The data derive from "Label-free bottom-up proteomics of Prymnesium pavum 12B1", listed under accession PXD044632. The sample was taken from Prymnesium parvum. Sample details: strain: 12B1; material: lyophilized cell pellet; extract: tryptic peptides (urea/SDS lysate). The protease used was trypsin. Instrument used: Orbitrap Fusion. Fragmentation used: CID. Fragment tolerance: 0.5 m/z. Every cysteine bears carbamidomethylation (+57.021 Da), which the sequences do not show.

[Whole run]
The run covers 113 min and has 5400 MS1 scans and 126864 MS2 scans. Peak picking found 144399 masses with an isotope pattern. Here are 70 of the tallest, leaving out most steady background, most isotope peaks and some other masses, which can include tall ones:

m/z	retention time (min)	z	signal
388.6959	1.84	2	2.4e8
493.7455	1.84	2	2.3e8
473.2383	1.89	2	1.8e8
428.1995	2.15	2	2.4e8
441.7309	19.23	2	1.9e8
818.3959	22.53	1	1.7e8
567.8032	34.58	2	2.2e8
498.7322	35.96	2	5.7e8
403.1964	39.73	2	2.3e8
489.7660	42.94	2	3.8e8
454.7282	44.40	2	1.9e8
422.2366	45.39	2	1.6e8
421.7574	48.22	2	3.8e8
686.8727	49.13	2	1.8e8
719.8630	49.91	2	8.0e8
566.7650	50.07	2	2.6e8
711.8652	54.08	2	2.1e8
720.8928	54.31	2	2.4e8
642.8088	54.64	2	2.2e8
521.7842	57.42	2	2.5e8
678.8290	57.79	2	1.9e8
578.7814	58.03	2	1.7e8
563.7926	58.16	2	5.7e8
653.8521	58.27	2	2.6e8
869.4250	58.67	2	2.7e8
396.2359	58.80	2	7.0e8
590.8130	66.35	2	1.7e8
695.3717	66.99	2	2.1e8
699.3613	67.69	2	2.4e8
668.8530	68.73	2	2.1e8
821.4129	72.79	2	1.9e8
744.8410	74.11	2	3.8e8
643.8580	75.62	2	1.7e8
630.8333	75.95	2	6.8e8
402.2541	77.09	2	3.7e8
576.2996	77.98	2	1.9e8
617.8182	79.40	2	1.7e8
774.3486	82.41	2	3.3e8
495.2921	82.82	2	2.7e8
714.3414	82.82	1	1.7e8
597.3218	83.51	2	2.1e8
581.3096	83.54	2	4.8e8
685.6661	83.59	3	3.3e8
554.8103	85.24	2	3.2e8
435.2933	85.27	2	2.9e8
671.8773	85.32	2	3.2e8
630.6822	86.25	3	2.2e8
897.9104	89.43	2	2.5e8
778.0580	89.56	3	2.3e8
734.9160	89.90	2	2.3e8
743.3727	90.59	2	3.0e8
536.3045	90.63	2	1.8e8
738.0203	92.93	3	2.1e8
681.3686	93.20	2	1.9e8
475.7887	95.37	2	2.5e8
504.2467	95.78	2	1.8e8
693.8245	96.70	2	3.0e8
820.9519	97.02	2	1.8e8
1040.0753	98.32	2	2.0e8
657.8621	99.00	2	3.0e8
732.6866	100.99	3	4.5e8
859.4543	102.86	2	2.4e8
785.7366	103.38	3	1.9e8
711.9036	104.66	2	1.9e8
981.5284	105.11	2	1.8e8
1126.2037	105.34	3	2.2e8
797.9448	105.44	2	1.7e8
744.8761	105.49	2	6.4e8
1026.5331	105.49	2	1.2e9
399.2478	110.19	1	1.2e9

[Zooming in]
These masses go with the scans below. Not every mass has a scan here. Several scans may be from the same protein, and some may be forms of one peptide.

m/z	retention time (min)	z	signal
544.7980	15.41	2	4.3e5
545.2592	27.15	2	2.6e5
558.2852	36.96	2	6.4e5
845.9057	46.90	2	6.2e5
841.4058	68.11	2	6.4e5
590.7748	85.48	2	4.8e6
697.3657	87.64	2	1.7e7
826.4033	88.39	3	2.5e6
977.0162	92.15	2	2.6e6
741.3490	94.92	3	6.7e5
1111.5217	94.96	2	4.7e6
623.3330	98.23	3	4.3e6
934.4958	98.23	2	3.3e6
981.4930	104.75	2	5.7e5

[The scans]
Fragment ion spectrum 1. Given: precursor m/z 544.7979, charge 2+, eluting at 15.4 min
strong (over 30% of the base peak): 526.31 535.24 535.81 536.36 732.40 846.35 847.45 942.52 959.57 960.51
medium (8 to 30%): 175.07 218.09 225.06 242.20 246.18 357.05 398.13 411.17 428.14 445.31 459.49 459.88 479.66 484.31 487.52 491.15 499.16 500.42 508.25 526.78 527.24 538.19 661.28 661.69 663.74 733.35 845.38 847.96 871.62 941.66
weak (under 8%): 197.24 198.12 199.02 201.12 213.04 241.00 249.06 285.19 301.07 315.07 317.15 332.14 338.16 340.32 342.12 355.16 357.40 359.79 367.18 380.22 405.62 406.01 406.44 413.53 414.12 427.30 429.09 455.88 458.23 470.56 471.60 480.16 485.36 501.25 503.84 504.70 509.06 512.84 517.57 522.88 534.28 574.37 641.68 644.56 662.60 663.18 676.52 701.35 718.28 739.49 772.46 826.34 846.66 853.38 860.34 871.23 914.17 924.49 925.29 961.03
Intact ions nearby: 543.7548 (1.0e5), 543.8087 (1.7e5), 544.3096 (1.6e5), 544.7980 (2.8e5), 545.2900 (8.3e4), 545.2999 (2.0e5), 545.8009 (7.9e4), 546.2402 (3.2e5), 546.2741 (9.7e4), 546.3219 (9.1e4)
Proposed peptides: {"KLDASEQVAK": "99%"}
Source protein: Saccharopine dehydrogenase NADP binding domain-containing protein (AB1Y20_020241, A0AB34JU40)
Peak assignments: y2 +AK at 218.09, y3 +V at 317.15, y4 +Q at 445.31, y5 +E at 574.37, y6 +S at 661.28, y7 +A at 732.40, y8 +D at 847.45, y9 +L at 960.51, b2 +KL at 242.20, b7 at 772.46, b9 +VA at 942.52, y2-17 at 201.12, y4-18 at 427.30, b4-17 at 411.17, b8-18 at 853.38, b9-18 at 924.49, parent-18^2 at 535.81, y7 iso1 at 733.35

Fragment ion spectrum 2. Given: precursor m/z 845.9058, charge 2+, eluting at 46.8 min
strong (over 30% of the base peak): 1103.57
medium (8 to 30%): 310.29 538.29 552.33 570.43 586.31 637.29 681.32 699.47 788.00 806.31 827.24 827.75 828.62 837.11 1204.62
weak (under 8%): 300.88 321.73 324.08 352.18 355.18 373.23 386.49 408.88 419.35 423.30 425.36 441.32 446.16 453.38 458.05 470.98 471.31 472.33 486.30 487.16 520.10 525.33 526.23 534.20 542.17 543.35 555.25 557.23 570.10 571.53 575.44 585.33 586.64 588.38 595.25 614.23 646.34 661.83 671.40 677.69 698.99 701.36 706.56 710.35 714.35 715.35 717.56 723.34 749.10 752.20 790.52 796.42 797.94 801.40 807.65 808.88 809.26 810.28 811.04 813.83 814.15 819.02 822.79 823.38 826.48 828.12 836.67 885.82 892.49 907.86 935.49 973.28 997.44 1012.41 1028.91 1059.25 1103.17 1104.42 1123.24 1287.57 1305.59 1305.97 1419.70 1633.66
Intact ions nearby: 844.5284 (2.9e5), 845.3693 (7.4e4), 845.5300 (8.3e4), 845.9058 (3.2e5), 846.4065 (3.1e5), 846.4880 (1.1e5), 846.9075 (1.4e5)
Proposed peptides: {"ATVNTTPAEGSSELEGK": "99%"}
Source protein: PH domain-containing protein (AB1Y20_014403, A0AB34IEW4)
Peak assignments: y4 at 446.16, y5 +E at 575.44, y8 +GSS at 806.31, y9 +E at 935.49, y11 +PA at 1103.57, y11^2 at 552.33, y12 +T at 1204.62, y13 +T at 1305.59, y14 +N at 1419.70, b5 at 487.16, b6 +T at 588.38, y13-18 at 1287.57, b6-18 at 570.43, b11-17 at 1012.41, parent-18^2 at 837.11, b6-18 iso1 at 571.53, y11 iso1 at 1104.42

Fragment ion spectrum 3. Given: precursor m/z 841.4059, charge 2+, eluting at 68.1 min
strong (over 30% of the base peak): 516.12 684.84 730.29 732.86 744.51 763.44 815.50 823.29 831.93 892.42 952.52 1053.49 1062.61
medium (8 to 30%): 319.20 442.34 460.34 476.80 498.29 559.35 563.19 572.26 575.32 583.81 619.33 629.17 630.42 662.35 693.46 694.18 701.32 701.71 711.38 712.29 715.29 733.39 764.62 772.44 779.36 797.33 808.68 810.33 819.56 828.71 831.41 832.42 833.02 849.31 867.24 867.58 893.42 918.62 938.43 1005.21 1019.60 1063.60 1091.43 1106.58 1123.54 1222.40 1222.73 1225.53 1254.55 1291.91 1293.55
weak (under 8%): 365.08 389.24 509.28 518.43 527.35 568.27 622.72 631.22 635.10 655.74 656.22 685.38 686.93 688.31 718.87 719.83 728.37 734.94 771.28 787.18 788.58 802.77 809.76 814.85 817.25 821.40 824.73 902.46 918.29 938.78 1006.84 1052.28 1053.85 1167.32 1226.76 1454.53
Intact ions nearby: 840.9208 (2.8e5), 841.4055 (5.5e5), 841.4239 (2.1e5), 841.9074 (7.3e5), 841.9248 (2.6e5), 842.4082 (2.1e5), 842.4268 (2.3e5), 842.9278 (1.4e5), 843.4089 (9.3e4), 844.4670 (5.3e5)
Proposed peptides: unassigned

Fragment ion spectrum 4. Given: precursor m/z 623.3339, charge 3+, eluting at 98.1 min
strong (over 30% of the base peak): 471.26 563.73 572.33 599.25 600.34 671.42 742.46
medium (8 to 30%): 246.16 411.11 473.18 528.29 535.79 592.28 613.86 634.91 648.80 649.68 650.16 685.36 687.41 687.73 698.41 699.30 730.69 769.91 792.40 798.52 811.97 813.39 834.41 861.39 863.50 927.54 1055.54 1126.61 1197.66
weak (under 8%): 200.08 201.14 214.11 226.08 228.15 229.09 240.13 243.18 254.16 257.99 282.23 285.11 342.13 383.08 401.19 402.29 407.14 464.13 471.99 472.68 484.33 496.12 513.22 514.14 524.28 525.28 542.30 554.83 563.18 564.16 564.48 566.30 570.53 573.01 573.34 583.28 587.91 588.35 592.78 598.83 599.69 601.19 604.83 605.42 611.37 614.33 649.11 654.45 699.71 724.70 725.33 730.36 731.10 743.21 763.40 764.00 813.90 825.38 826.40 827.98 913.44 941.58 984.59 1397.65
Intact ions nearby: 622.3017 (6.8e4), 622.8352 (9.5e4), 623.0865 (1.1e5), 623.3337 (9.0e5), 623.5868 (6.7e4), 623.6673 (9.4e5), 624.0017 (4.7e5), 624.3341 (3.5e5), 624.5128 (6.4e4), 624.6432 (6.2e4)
Proposed peptides: {"AAAAGMVLLEQAAAEPGAVK": "99%"}
Source protein: peptidylprolyl isomerase (AB1Y20_018434, A0AB34JPW5)
Peak assignments: y2 +VK at 246.16, y5 +PGA at 471.26, y6 +E at 600.34, y7 +A at 671.42, y8 +A at 742.46, y9 +A at 813.39, y10 +Q at 941.58, y11^2 +E at 535.79, y12^2 +L at 592.28, y13^2 +L at 648.80, y14^2 +V at 698.41, y15^2 +M at 764.00, y16^2 +G at 792.40, y17^2 +A at 827.98, y18^2 +A at 863.50, b3 +AAA at 214.11, b4 +A at 285.11, b5 +G at 342.13, b6 +M at 473.18, b7 +V at 572.33, b8 +L at 685.36, b9 +L at 798.52, b10 +E at 927.54, b11 +Q at 1055.54, b11^2 at 528.29, b12 +A at 1126.61, b12^2 at 563.73, b13 +A at 1197.66, b13^2 at 599.25, b14^2 +A at 634.91, b15 +E at 1397.65, b15^2 at 699.30, b18^2 +PGA at 811.97, b19^2 +V at 861.39, y2-18 at 228.15, y6 iso1 at 601.19

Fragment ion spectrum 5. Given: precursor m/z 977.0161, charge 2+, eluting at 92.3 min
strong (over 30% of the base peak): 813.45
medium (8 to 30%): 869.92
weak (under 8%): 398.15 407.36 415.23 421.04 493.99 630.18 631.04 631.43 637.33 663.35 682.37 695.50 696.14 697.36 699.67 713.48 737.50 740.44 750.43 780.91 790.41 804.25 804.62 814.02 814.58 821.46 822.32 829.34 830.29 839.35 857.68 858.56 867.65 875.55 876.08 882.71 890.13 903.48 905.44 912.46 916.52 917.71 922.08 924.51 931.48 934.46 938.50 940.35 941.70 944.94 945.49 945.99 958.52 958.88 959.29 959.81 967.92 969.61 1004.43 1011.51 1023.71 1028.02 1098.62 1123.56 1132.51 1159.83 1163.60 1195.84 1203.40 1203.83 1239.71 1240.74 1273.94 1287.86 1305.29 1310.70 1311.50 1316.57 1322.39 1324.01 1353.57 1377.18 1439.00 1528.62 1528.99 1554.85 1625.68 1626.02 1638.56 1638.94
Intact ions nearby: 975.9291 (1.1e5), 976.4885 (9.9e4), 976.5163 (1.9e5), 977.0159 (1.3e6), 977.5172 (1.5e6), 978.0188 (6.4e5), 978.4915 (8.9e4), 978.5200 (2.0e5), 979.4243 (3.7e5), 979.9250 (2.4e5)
Proposed peptides: {"LTIPPDLAYGDGGTGPIPAK": "99%"}
Source protein: peptidylprolyl isomerase (AB1Y20_018434, A0AB34JPW5)
Peak assignments: y10 at 912.46, y11 +G at 969.61, y12 +Y at 1132.51, y13 +A at 1203.40, y14 +L at 1316.57, y16 +PD at 1528.62, y17 +P at 1625.68, y17^2 at 813.45, y18^2 +I at 869.92, b7 at 750.43, b17 at 1638.94, parent-18^2 at 967.92

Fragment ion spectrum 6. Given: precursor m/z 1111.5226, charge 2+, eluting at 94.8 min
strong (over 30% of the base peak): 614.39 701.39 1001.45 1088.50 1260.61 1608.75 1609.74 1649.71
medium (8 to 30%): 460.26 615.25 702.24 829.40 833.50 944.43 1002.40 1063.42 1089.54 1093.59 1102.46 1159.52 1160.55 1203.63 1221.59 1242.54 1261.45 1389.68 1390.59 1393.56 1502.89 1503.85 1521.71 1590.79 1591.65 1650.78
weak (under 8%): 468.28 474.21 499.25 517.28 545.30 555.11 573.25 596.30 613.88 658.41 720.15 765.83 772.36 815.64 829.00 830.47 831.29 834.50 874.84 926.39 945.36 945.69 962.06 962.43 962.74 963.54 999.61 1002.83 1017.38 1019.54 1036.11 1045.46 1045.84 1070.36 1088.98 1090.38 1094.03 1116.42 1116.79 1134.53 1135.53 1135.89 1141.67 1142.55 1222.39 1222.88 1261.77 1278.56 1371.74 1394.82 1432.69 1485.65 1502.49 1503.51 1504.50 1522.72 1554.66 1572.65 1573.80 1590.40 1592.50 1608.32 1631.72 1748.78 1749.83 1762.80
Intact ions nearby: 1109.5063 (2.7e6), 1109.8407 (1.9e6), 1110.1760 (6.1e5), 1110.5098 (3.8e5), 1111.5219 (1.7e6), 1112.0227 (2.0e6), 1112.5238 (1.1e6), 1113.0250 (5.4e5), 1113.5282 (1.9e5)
Proposed peptides: {"TDSGLVFLETASGDGASPGPTDK": "99%"}
Source protein: peptidylprolyl isomerase (AB1Y20_018434, A0AB34JPW5)
Peak assignments: y4 at 460.26, y5 +G at 517.28, y6 +P at 614.39, y7 +S at 701.39, y8 +A at 772.36, y9 +G at 829.40, y11 +GD at 1001.45, y12 +S at 1088.50, y13 +A at 1159.52, y14 +T at 1260.61, y15 +E at 1389.68, y16 +L at 1502.89, y17 +F at 1649.71, y18 +V at 1748.78, b5 at 474.21, b6 +V at 573.25, b8 +FL at 833.50, b9 +E at 962.43, b10 +T at 1063.42, b11 +A at 1134.53, b12 +S at 1221.59, b13 +G at 1278.56, b14 +D at 1393.56, b16 +GA at 1521.71, b17 +S at 1608.75, b19 +PG at 1762.80, y5-18 at 499.25, y6-18 at 596.30, y10-18 at 926.39, y14-18 at 1242.54, y16-17 at 1485.65, y17-18 at 1631.72, b10-18 at 1045.46, b12-18 at 1203.63, b15-18 at 1432.69, b17-18 at 1590.79, a6 at 545.30, y10 or b9-18 at 944.43, parent-18^2 at 1102.46, y6 iso1 at 615.25, y7 iso1 at 702.24, y9 iso1 at 830.47, b8 iso1 at 834.50, y11 iso1 at 1002.40, b11 iso1 at 1135.53, y13 iso1 at 1160.55, y14 iso1 at 1261.45, y15 iso1 at 1390.59, b16 iso1 at 1522.72, b17-18 iso1 at 1591.65, b17 iso1 at 1609.74, y17 iso1 at 1650.78, y18 iso1 at 1749.83

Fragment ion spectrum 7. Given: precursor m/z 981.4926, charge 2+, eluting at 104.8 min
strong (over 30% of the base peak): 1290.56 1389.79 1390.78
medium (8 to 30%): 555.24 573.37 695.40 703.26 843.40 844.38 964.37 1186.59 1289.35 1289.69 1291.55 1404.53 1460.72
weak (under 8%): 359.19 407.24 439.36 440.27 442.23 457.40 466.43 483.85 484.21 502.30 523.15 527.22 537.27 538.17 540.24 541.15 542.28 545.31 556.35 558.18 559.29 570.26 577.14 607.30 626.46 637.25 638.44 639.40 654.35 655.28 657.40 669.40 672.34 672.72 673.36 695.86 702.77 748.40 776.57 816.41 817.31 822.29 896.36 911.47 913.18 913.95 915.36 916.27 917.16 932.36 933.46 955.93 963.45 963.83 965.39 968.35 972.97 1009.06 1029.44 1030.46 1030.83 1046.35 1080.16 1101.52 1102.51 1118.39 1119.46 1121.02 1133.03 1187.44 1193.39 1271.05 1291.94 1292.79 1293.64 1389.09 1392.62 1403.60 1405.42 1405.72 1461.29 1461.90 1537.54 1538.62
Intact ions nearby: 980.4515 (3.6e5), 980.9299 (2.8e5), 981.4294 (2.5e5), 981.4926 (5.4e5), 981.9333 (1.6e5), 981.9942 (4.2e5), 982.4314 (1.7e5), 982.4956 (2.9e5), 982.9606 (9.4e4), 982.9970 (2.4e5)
Proposed peptides: {"DTITAAPPQVDLAVYMEK": "90%"}
Source protein: peptidylprolyl isomerase (AB1Y20_018434, A0AB34JPW5)
Peak assignments: y3 +MEK at 407.24, y4 +Y at 570.26, y5 +V at 669.40, y12 at 1389.79, y12^2 at 695.40, y13 +A at 1460.72, b5 at 502.30, b6 +A at 573.37, b14 at 1392.62, b5-18 at 484.21, b6-18 at 555.24, a6 at 545.31, b6-18 iso1 at 556.35, y12 iso1 at 1390.78

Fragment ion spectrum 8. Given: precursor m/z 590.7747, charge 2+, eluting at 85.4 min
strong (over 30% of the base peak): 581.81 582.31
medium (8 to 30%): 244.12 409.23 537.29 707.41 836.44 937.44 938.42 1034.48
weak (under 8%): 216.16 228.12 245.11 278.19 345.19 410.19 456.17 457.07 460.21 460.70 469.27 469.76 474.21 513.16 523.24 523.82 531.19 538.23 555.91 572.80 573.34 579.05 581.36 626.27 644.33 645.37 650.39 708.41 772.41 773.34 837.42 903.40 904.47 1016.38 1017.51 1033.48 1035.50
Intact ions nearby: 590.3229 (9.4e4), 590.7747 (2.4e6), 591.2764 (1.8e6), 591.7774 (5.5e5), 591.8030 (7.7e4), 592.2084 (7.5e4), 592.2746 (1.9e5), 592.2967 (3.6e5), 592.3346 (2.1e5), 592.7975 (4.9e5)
Proposed peptides: {"GWTEGLQMMK": "99%"}
Source protein: peptidylprolyl isomerase (AB1Y20_018434, A0AB34JPW5)
Peak assignments: y2 +MK at 278.19, y3 +M at 409.23, y4 +Q at 537.29, y5 +L at 650.39, y6 +G at 707.41, y7 +E at 836.44, y8 +T at 937.44, y8^2 at 469.27, b2 +GW at 244.12, b3 +T at 345.19, b4 +E at 474.21, b6 +GL at 644.33, b7 +Q at 772.41, b8 +M at 903.40, b9 +M at 1034.48, y8-18^2 at 460.21, b4-18 at 456.17, b6-18 at 626.27, a2 at 216.16, parent-18^2 at 581.81, y3 iso1 at 410.19, b4-18 iso1 at 457.07, y4 iso1 at 538.23, b6 iso1 at 645.37, y6 iso1 at 708.41, b7 iso1 at 773.34, y7 iso1 at 837.42, b8 iso1 at 904.47, y8 iso1 at 938.42, b9 iso1 at 1035.50

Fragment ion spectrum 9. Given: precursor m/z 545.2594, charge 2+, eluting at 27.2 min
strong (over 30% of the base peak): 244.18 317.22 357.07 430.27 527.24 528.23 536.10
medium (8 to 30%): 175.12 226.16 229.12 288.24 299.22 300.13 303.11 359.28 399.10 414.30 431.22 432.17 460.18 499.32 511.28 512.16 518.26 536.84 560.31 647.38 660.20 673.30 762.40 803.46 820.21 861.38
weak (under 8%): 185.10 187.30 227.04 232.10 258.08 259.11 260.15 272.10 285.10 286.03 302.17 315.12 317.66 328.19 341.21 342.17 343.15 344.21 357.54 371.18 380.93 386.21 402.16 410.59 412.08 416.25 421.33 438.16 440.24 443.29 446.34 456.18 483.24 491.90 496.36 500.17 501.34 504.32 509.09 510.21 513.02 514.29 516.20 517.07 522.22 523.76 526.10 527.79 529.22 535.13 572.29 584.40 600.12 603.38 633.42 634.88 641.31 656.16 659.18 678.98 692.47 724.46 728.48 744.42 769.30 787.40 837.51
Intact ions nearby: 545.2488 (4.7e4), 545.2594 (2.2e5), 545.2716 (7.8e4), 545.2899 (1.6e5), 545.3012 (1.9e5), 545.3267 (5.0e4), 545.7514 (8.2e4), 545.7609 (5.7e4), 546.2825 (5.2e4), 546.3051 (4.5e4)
Proposed peptides: {"LDVDESQQR": "99%"}
Source protein: PH domain-containing protein (AB1Y20_014403, A0AB34IEW4)
Peak assignments: y1 +R at 175.12, y2 +Q at 303.11, y3 +Q at 431.22, y4 +S at 518.26, y5 +E at 647.38, y6 +D at 762.40, y7 +V at 861.38, b2 +LD at 229.12, b3 +V at 328.19, b4 +D at 443.29, b5 +E at 572.29, b7 +SQ at 787.40, y3-17 at 414.30, b6-18 at 641.31, b7-18 at 769.30, parent-18^2 at 536.10

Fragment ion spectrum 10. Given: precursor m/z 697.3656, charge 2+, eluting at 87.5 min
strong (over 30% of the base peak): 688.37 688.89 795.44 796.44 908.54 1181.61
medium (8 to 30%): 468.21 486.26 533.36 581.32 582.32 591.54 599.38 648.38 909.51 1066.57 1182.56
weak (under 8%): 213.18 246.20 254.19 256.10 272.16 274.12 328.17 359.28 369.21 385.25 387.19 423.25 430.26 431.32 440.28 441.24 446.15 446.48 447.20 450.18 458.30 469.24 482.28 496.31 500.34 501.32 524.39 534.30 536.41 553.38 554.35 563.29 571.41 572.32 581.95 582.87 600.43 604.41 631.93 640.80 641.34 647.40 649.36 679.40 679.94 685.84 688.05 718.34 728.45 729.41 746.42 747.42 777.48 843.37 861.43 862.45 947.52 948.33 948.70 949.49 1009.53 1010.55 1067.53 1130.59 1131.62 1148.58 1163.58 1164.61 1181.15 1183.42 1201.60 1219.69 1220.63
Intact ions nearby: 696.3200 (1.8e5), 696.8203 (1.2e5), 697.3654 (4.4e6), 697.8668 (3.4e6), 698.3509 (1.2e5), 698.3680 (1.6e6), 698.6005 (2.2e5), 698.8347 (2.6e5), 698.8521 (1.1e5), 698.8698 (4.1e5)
Proposed peptides: {"LVDGTIFDSSIAR": "99%"}
Source protein: peptidylprolyl isomerase (AB1Y20_018434, A0AB34JPW5)
Peak assignments: y2 +AR at 246.20, y3 +I at 359.28, y5 +SS at 533.36, y6 +D at 648.38, y7 +F at 795.44, y8 +I at 908.54, y9 +T at 1009.53, y10 +G at 1066.57, y11 +D at 1181.61, y11^2 at 591.54, b2 +LV at 213.18, b3 +D at 328.17, b4 +G at 385.25, b5 +T at 486.26, b6 +I at 599.38, b7 +F at 746.42, b8 +D at 861.43, y11-18 at 1163.58, b5-18 at 468.21, b6-18 at 581.32, b7-18 at 728.45, b11-18 at 1130.59, a5 at 458.30, a6 at 571.41, parent-18^2 at 688.37, b5-18 iso1 at 469.24, y5 iso1 at 534.30, b6 iso1 at 600.43, y6 iso1 at 649.36, b7-18 iso1 at 729.41, b7 iso1 at 747.42, y7 iso1 at 796.44, b8 iso1 at 862.45, y8 iso1 at 909.51, y9 iso1 at 1010.55, y10 iso1 at 1067.53, b11-18 iso1 at 1131.62, y11 iso1 at 1182.56

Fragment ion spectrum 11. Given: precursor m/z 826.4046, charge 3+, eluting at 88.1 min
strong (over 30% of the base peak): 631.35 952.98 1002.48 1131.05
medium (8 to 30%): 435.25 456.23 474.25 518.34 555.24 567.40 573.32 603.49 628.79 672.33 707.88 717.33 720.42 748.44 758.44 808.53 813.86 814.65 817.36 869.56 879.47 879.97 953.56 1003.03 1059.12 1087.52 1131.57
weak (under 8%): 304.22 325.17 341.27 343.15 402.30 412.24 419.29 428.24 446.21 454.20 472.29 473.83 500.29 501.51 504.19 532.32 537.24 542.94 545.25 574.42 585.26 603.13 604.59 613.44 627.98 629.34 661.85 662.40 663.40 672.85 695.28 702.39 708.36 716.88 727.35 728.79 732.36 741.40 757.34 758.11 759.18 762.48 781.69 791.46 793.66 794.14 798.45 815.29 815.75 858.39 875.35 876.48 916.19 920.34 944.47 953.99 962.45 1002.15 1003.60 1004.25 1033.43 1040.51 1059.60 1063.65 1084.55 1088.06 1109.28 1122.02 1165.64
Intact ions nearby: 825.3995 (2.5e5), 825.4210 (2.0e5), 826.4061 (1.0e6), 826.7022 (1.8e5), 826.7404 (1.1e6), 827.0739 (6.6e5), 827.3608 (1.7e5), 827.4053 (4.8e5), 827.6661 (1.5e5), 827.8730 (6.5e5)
Compared with scan 6, this peptide measures about 255.16 Da heavier. Recurring here: scan 6's b5, b6, b9 and b10. Moved by the same mass: scan 6's y6 to 869.56 (y8 here), y9 to 1084.55 (y11 here).
Proposed peptides: {"TDSGLVFLETASGDGASPGPTDKVR": "99%"}
Source protein: peptidylprolyl isomerase (AB1Y20_018434, A0AB34JPW5)
Peak assignments: y3 +KVR at 402.30, y8 at 869.56, y8^2 at 435.25, y11 +GAS at 1084.55, y13^2 +GD at 628.79, y14^2 +S at 672.33, y15^2 +A at 707.88, y16^2 +T at 758.44, y18^2 +LE at 879.47, y19^2 +F at 952.98, y20^2 +V at 1002.48, y21^2 +L at 1059.12, y22^2 +G at 1087.52, y23^2 +S at 1131.05, b3 +TDS at 304.22, b5 +GL at 474.25, b6 +V at 573.32, b7 +F at 720.42, b9 +LE at 962.45, b10 +T at 1063.65, b5-18 at 456.23, b6-18 at 555.24, b6 iso1 at 574.42

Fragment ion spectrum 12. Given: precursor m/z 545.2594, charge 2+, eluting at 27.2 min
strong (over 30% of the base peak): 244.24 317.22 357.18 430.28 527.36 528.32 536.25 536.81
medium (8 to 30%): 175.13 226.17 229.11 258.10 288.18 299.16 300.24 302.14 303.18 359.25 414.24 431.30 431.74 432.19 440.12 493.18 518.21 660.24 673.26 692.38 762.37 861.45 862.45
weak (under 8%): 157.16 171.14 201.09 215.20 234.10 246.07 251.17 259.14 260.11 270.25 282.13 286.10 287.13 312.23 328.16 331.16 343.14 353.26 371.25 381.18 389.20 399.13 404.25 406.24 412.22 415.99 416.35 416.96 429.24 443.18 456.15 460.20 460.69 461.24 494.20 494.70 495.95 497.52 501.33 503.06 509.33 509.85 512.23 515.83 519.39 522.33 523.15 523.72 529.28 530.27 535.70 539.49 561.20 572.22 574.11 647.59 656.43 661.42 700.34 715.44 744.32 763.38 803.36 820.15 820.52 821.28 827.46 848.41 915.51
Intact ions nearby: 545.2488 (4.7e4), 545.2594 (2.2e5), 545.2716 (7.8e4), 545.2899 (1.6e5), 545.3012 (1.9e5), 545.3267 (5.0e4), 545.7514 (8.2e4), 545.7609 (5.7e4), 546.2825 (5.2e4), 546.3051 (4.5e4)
The same precursor as scan 9 and at about the same time. Recurring here: that scan's b4, b5, y1, y2, y3, y4, y6 and y7.
Proposed peptides: {"LDVDESQQR": "99%"}
Source protein: PH domain-containing protein (AB1Y20_014403, A0AB34IEW4)
Peak assignments: y1 +R at 175.13, y2 +Q at 303.18, y3 +Q at 431.30, y4 +S at 518.21, y6 +DE at 762.37, y7 +V at 861.45, b2 +LD at 229.11, b3 +V at 328.16, b4 +D at 443.18, b5 +E at 572.22, b8 +SQQ at 915.51, y1-18 at 157.16, y3-17 at 414.24, y6-18 at 744.32, a2 at 201.09, parent-18^2 at 536.25, y4 iso1 at 519.39, y6 iso1 at 763.38, y7 iso1 at 862.45

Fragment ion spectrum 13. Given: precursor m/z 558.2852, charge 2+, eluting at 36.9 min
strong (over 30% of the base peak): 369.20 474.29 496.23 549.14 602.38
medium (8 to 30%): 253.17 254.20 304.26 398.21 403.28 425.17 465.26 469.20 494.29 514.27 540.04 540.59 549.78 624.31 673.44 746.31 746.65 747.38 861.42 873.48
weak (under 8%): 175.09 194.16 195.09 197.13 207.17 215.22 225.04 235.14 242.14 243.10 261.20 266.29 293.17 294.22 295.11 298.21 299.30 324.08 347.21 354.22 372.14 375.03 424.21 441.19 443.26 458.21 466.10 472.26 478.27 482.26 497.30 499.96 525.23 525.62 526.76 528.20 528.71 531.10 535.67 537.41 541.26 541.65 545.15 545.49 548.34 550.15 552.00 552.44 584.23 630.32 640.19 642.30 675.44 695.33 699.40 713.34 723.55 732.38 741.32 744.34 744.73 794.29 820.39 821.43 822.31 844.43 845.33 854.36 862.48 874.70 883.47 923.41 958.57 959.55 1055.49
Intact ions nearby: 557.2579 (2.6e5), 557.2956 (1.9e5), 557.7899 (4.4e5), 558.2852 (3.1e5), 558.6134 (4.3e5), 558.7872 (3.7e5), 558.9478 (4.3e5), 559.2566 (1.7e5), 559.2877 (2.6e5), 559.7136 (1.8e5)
Proposed peptides: {"EIEAAGAAVER": "99%"}
Source protein: Uncharacterized protein (AB1Y20_009638, A0AB34K5M2)
Peak assignments: y1 +R at 175.09, y2 +E at 304.26, y3 +V at 403.28, y4 +A at 474.29, y6 +GA at 602.38, y7 +A at 673.44, y9 +EA at 873.48, b2 +EI at 243.10, b3 +E at 372.14, b4 +A at 443.26, b5 +A at 514.27, b7 +GA at 642.30, b8 +A at 713.34, b3-18 at 354.22, b4-18 at 425.17, b5-18 at 496.23, b7-18 at 624.31, b8-18 at 695.33, a2 at 215.22, parent-18^2 at 549.14, b5-18 iso1 at 497.30

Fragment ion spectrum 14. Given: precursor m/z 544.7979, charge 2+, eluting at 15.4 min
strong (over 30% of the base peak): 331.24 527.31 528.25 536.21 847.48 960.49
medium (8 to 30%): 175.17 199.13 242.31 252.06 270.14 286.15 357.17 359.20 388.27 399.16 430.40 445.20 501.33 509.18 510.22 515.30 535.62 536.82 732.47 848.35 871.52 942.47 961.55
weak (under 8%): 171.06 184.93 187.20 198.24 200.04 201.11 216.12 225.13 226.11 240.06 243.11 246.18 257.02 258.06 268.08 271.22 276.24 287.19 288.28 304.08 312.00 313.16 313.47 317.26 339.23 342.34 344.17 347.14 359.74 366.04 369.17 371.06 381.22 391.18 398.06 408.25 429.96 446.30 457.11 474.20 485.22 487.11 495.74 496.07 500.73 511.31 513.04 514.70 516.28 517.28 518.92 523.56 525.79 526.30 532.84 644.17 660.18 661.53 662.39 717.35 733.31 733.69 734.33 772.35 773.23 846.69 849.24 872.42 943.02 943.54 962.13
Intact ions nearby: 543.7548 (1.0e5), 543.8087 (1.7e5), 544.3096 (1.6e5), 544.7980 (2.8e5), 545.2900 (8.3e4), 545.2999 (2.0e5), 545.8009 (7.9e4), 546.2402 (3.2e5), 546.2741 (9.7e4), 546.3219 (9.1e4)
Same precursor as scan 1 and at about the same time. Shared peaks include that scan's b2, b7, b9, y3, y4, y7, y8 and y9.
Proposed peptides: {"KLDASEQVAK": "99%"}
Source protein: Saccharopine dehydrogenase NADP binding domain-containing protein (AB1Y20_020241, A0AB34JU40)
Peak assignments: y3 +VAK at 317.26, y4 +Q at 445.20, y6^2 +SE at 331.24, y7 +A at 732.47, y8 +D at 847.48, y9 +L at 960.49, b2 +KL at 242.31, b3 +D at 357.17, b5 +AS at 515.30, b7 +EQ at 772.35, b8 +V at 871.52, b9 +A at 942.47, b2-17 at 225.13, b3-18 at 339.23, parent-18^2 at 536.21, y4 iso1 at 446.30, b5 iso1 at 516.28, y7 iso1 at 733.31, b7 iso1 at 773.23, y8 iso1 at 848.35, b8 iso1 at 872.42, y9 iso1 at 961.55

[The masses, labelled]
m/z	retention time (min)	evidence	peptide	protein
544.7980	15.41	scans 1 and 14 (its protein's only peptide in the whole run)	KLDASEQVAK	Saccharopine dehydrogenase NADP binding domain-containing protein (A0AB34JU40) (rests on one peptide)
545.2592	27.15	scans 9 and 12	LDVDESQQR	PH domain-containing protein (A0AB34IEW4)
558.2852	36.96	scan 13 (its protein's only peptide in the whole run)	EIEAAGAAVER	Uncharacterized protein (A0AB34K5M2) (rests on one peptide)
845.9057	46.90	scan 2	ATVNTTPAEGSSELEGK	PH domain-containing protein (A0AB34IEW4)
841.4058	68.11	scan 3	not assigned	-
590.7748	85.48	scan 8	GWTEGLQMMK	peptidylprolyl isomerase (A0AB34JPW5)
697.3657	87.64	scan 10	LVDGTIFDSSIAR	peptidylprolyl isomerase (A0AB34JPW5)
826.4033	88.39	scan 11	TDSGLVFLETASGDGASPGPTDKVR	peptidylprolyl isomerase (A0AB34JPW5)
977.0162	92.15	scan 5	LTIPPDLAYGDGGTGPIPAK	peptidylprolyl isomerase (A0AB34JPW5)
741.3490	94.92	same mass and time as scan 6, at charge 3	TDSGLVFLETASGDGASPGPTDK	peptidylprolyl isomerase (A0AB34JPW5)
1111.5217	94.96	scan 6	TDSGLVFLETASGDGASPGPTDK	peptidylprolyl isomerase (A0AB34JPW5)
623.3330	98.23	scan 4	AAAAGMVLLEQAAAEPGAVK	peptidylprolyl isomerase (A0AB34JPW5)
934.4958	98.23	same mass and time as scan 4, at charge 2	AAAAGMVLLEQAAAEPGAVK	peptidylprolyl isomerase (A0AB34JPW5)
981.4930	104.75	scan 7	DTITAAPPQVDLAVYMEK	peptidylprolyl isomerase (A0AB34JPW5)

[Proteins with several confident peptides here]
- Scans 2, 9 and 12: 2 peptides of PH domain-containing protein (AB1Y20_014403, A0AB34IEW4). These scans cover residues 217-233 and 325-333 of its 500 residues.
- Scans 4, 5, 6, 7, 8, 10 and 11: 7 peptides of peptidylprolyl isomerase (AB1Y20_018434, A0AB34JPW5). These scans cover residues 82-99, 115-159, 166-178, 192-201 and 208-227 of its 240 residues.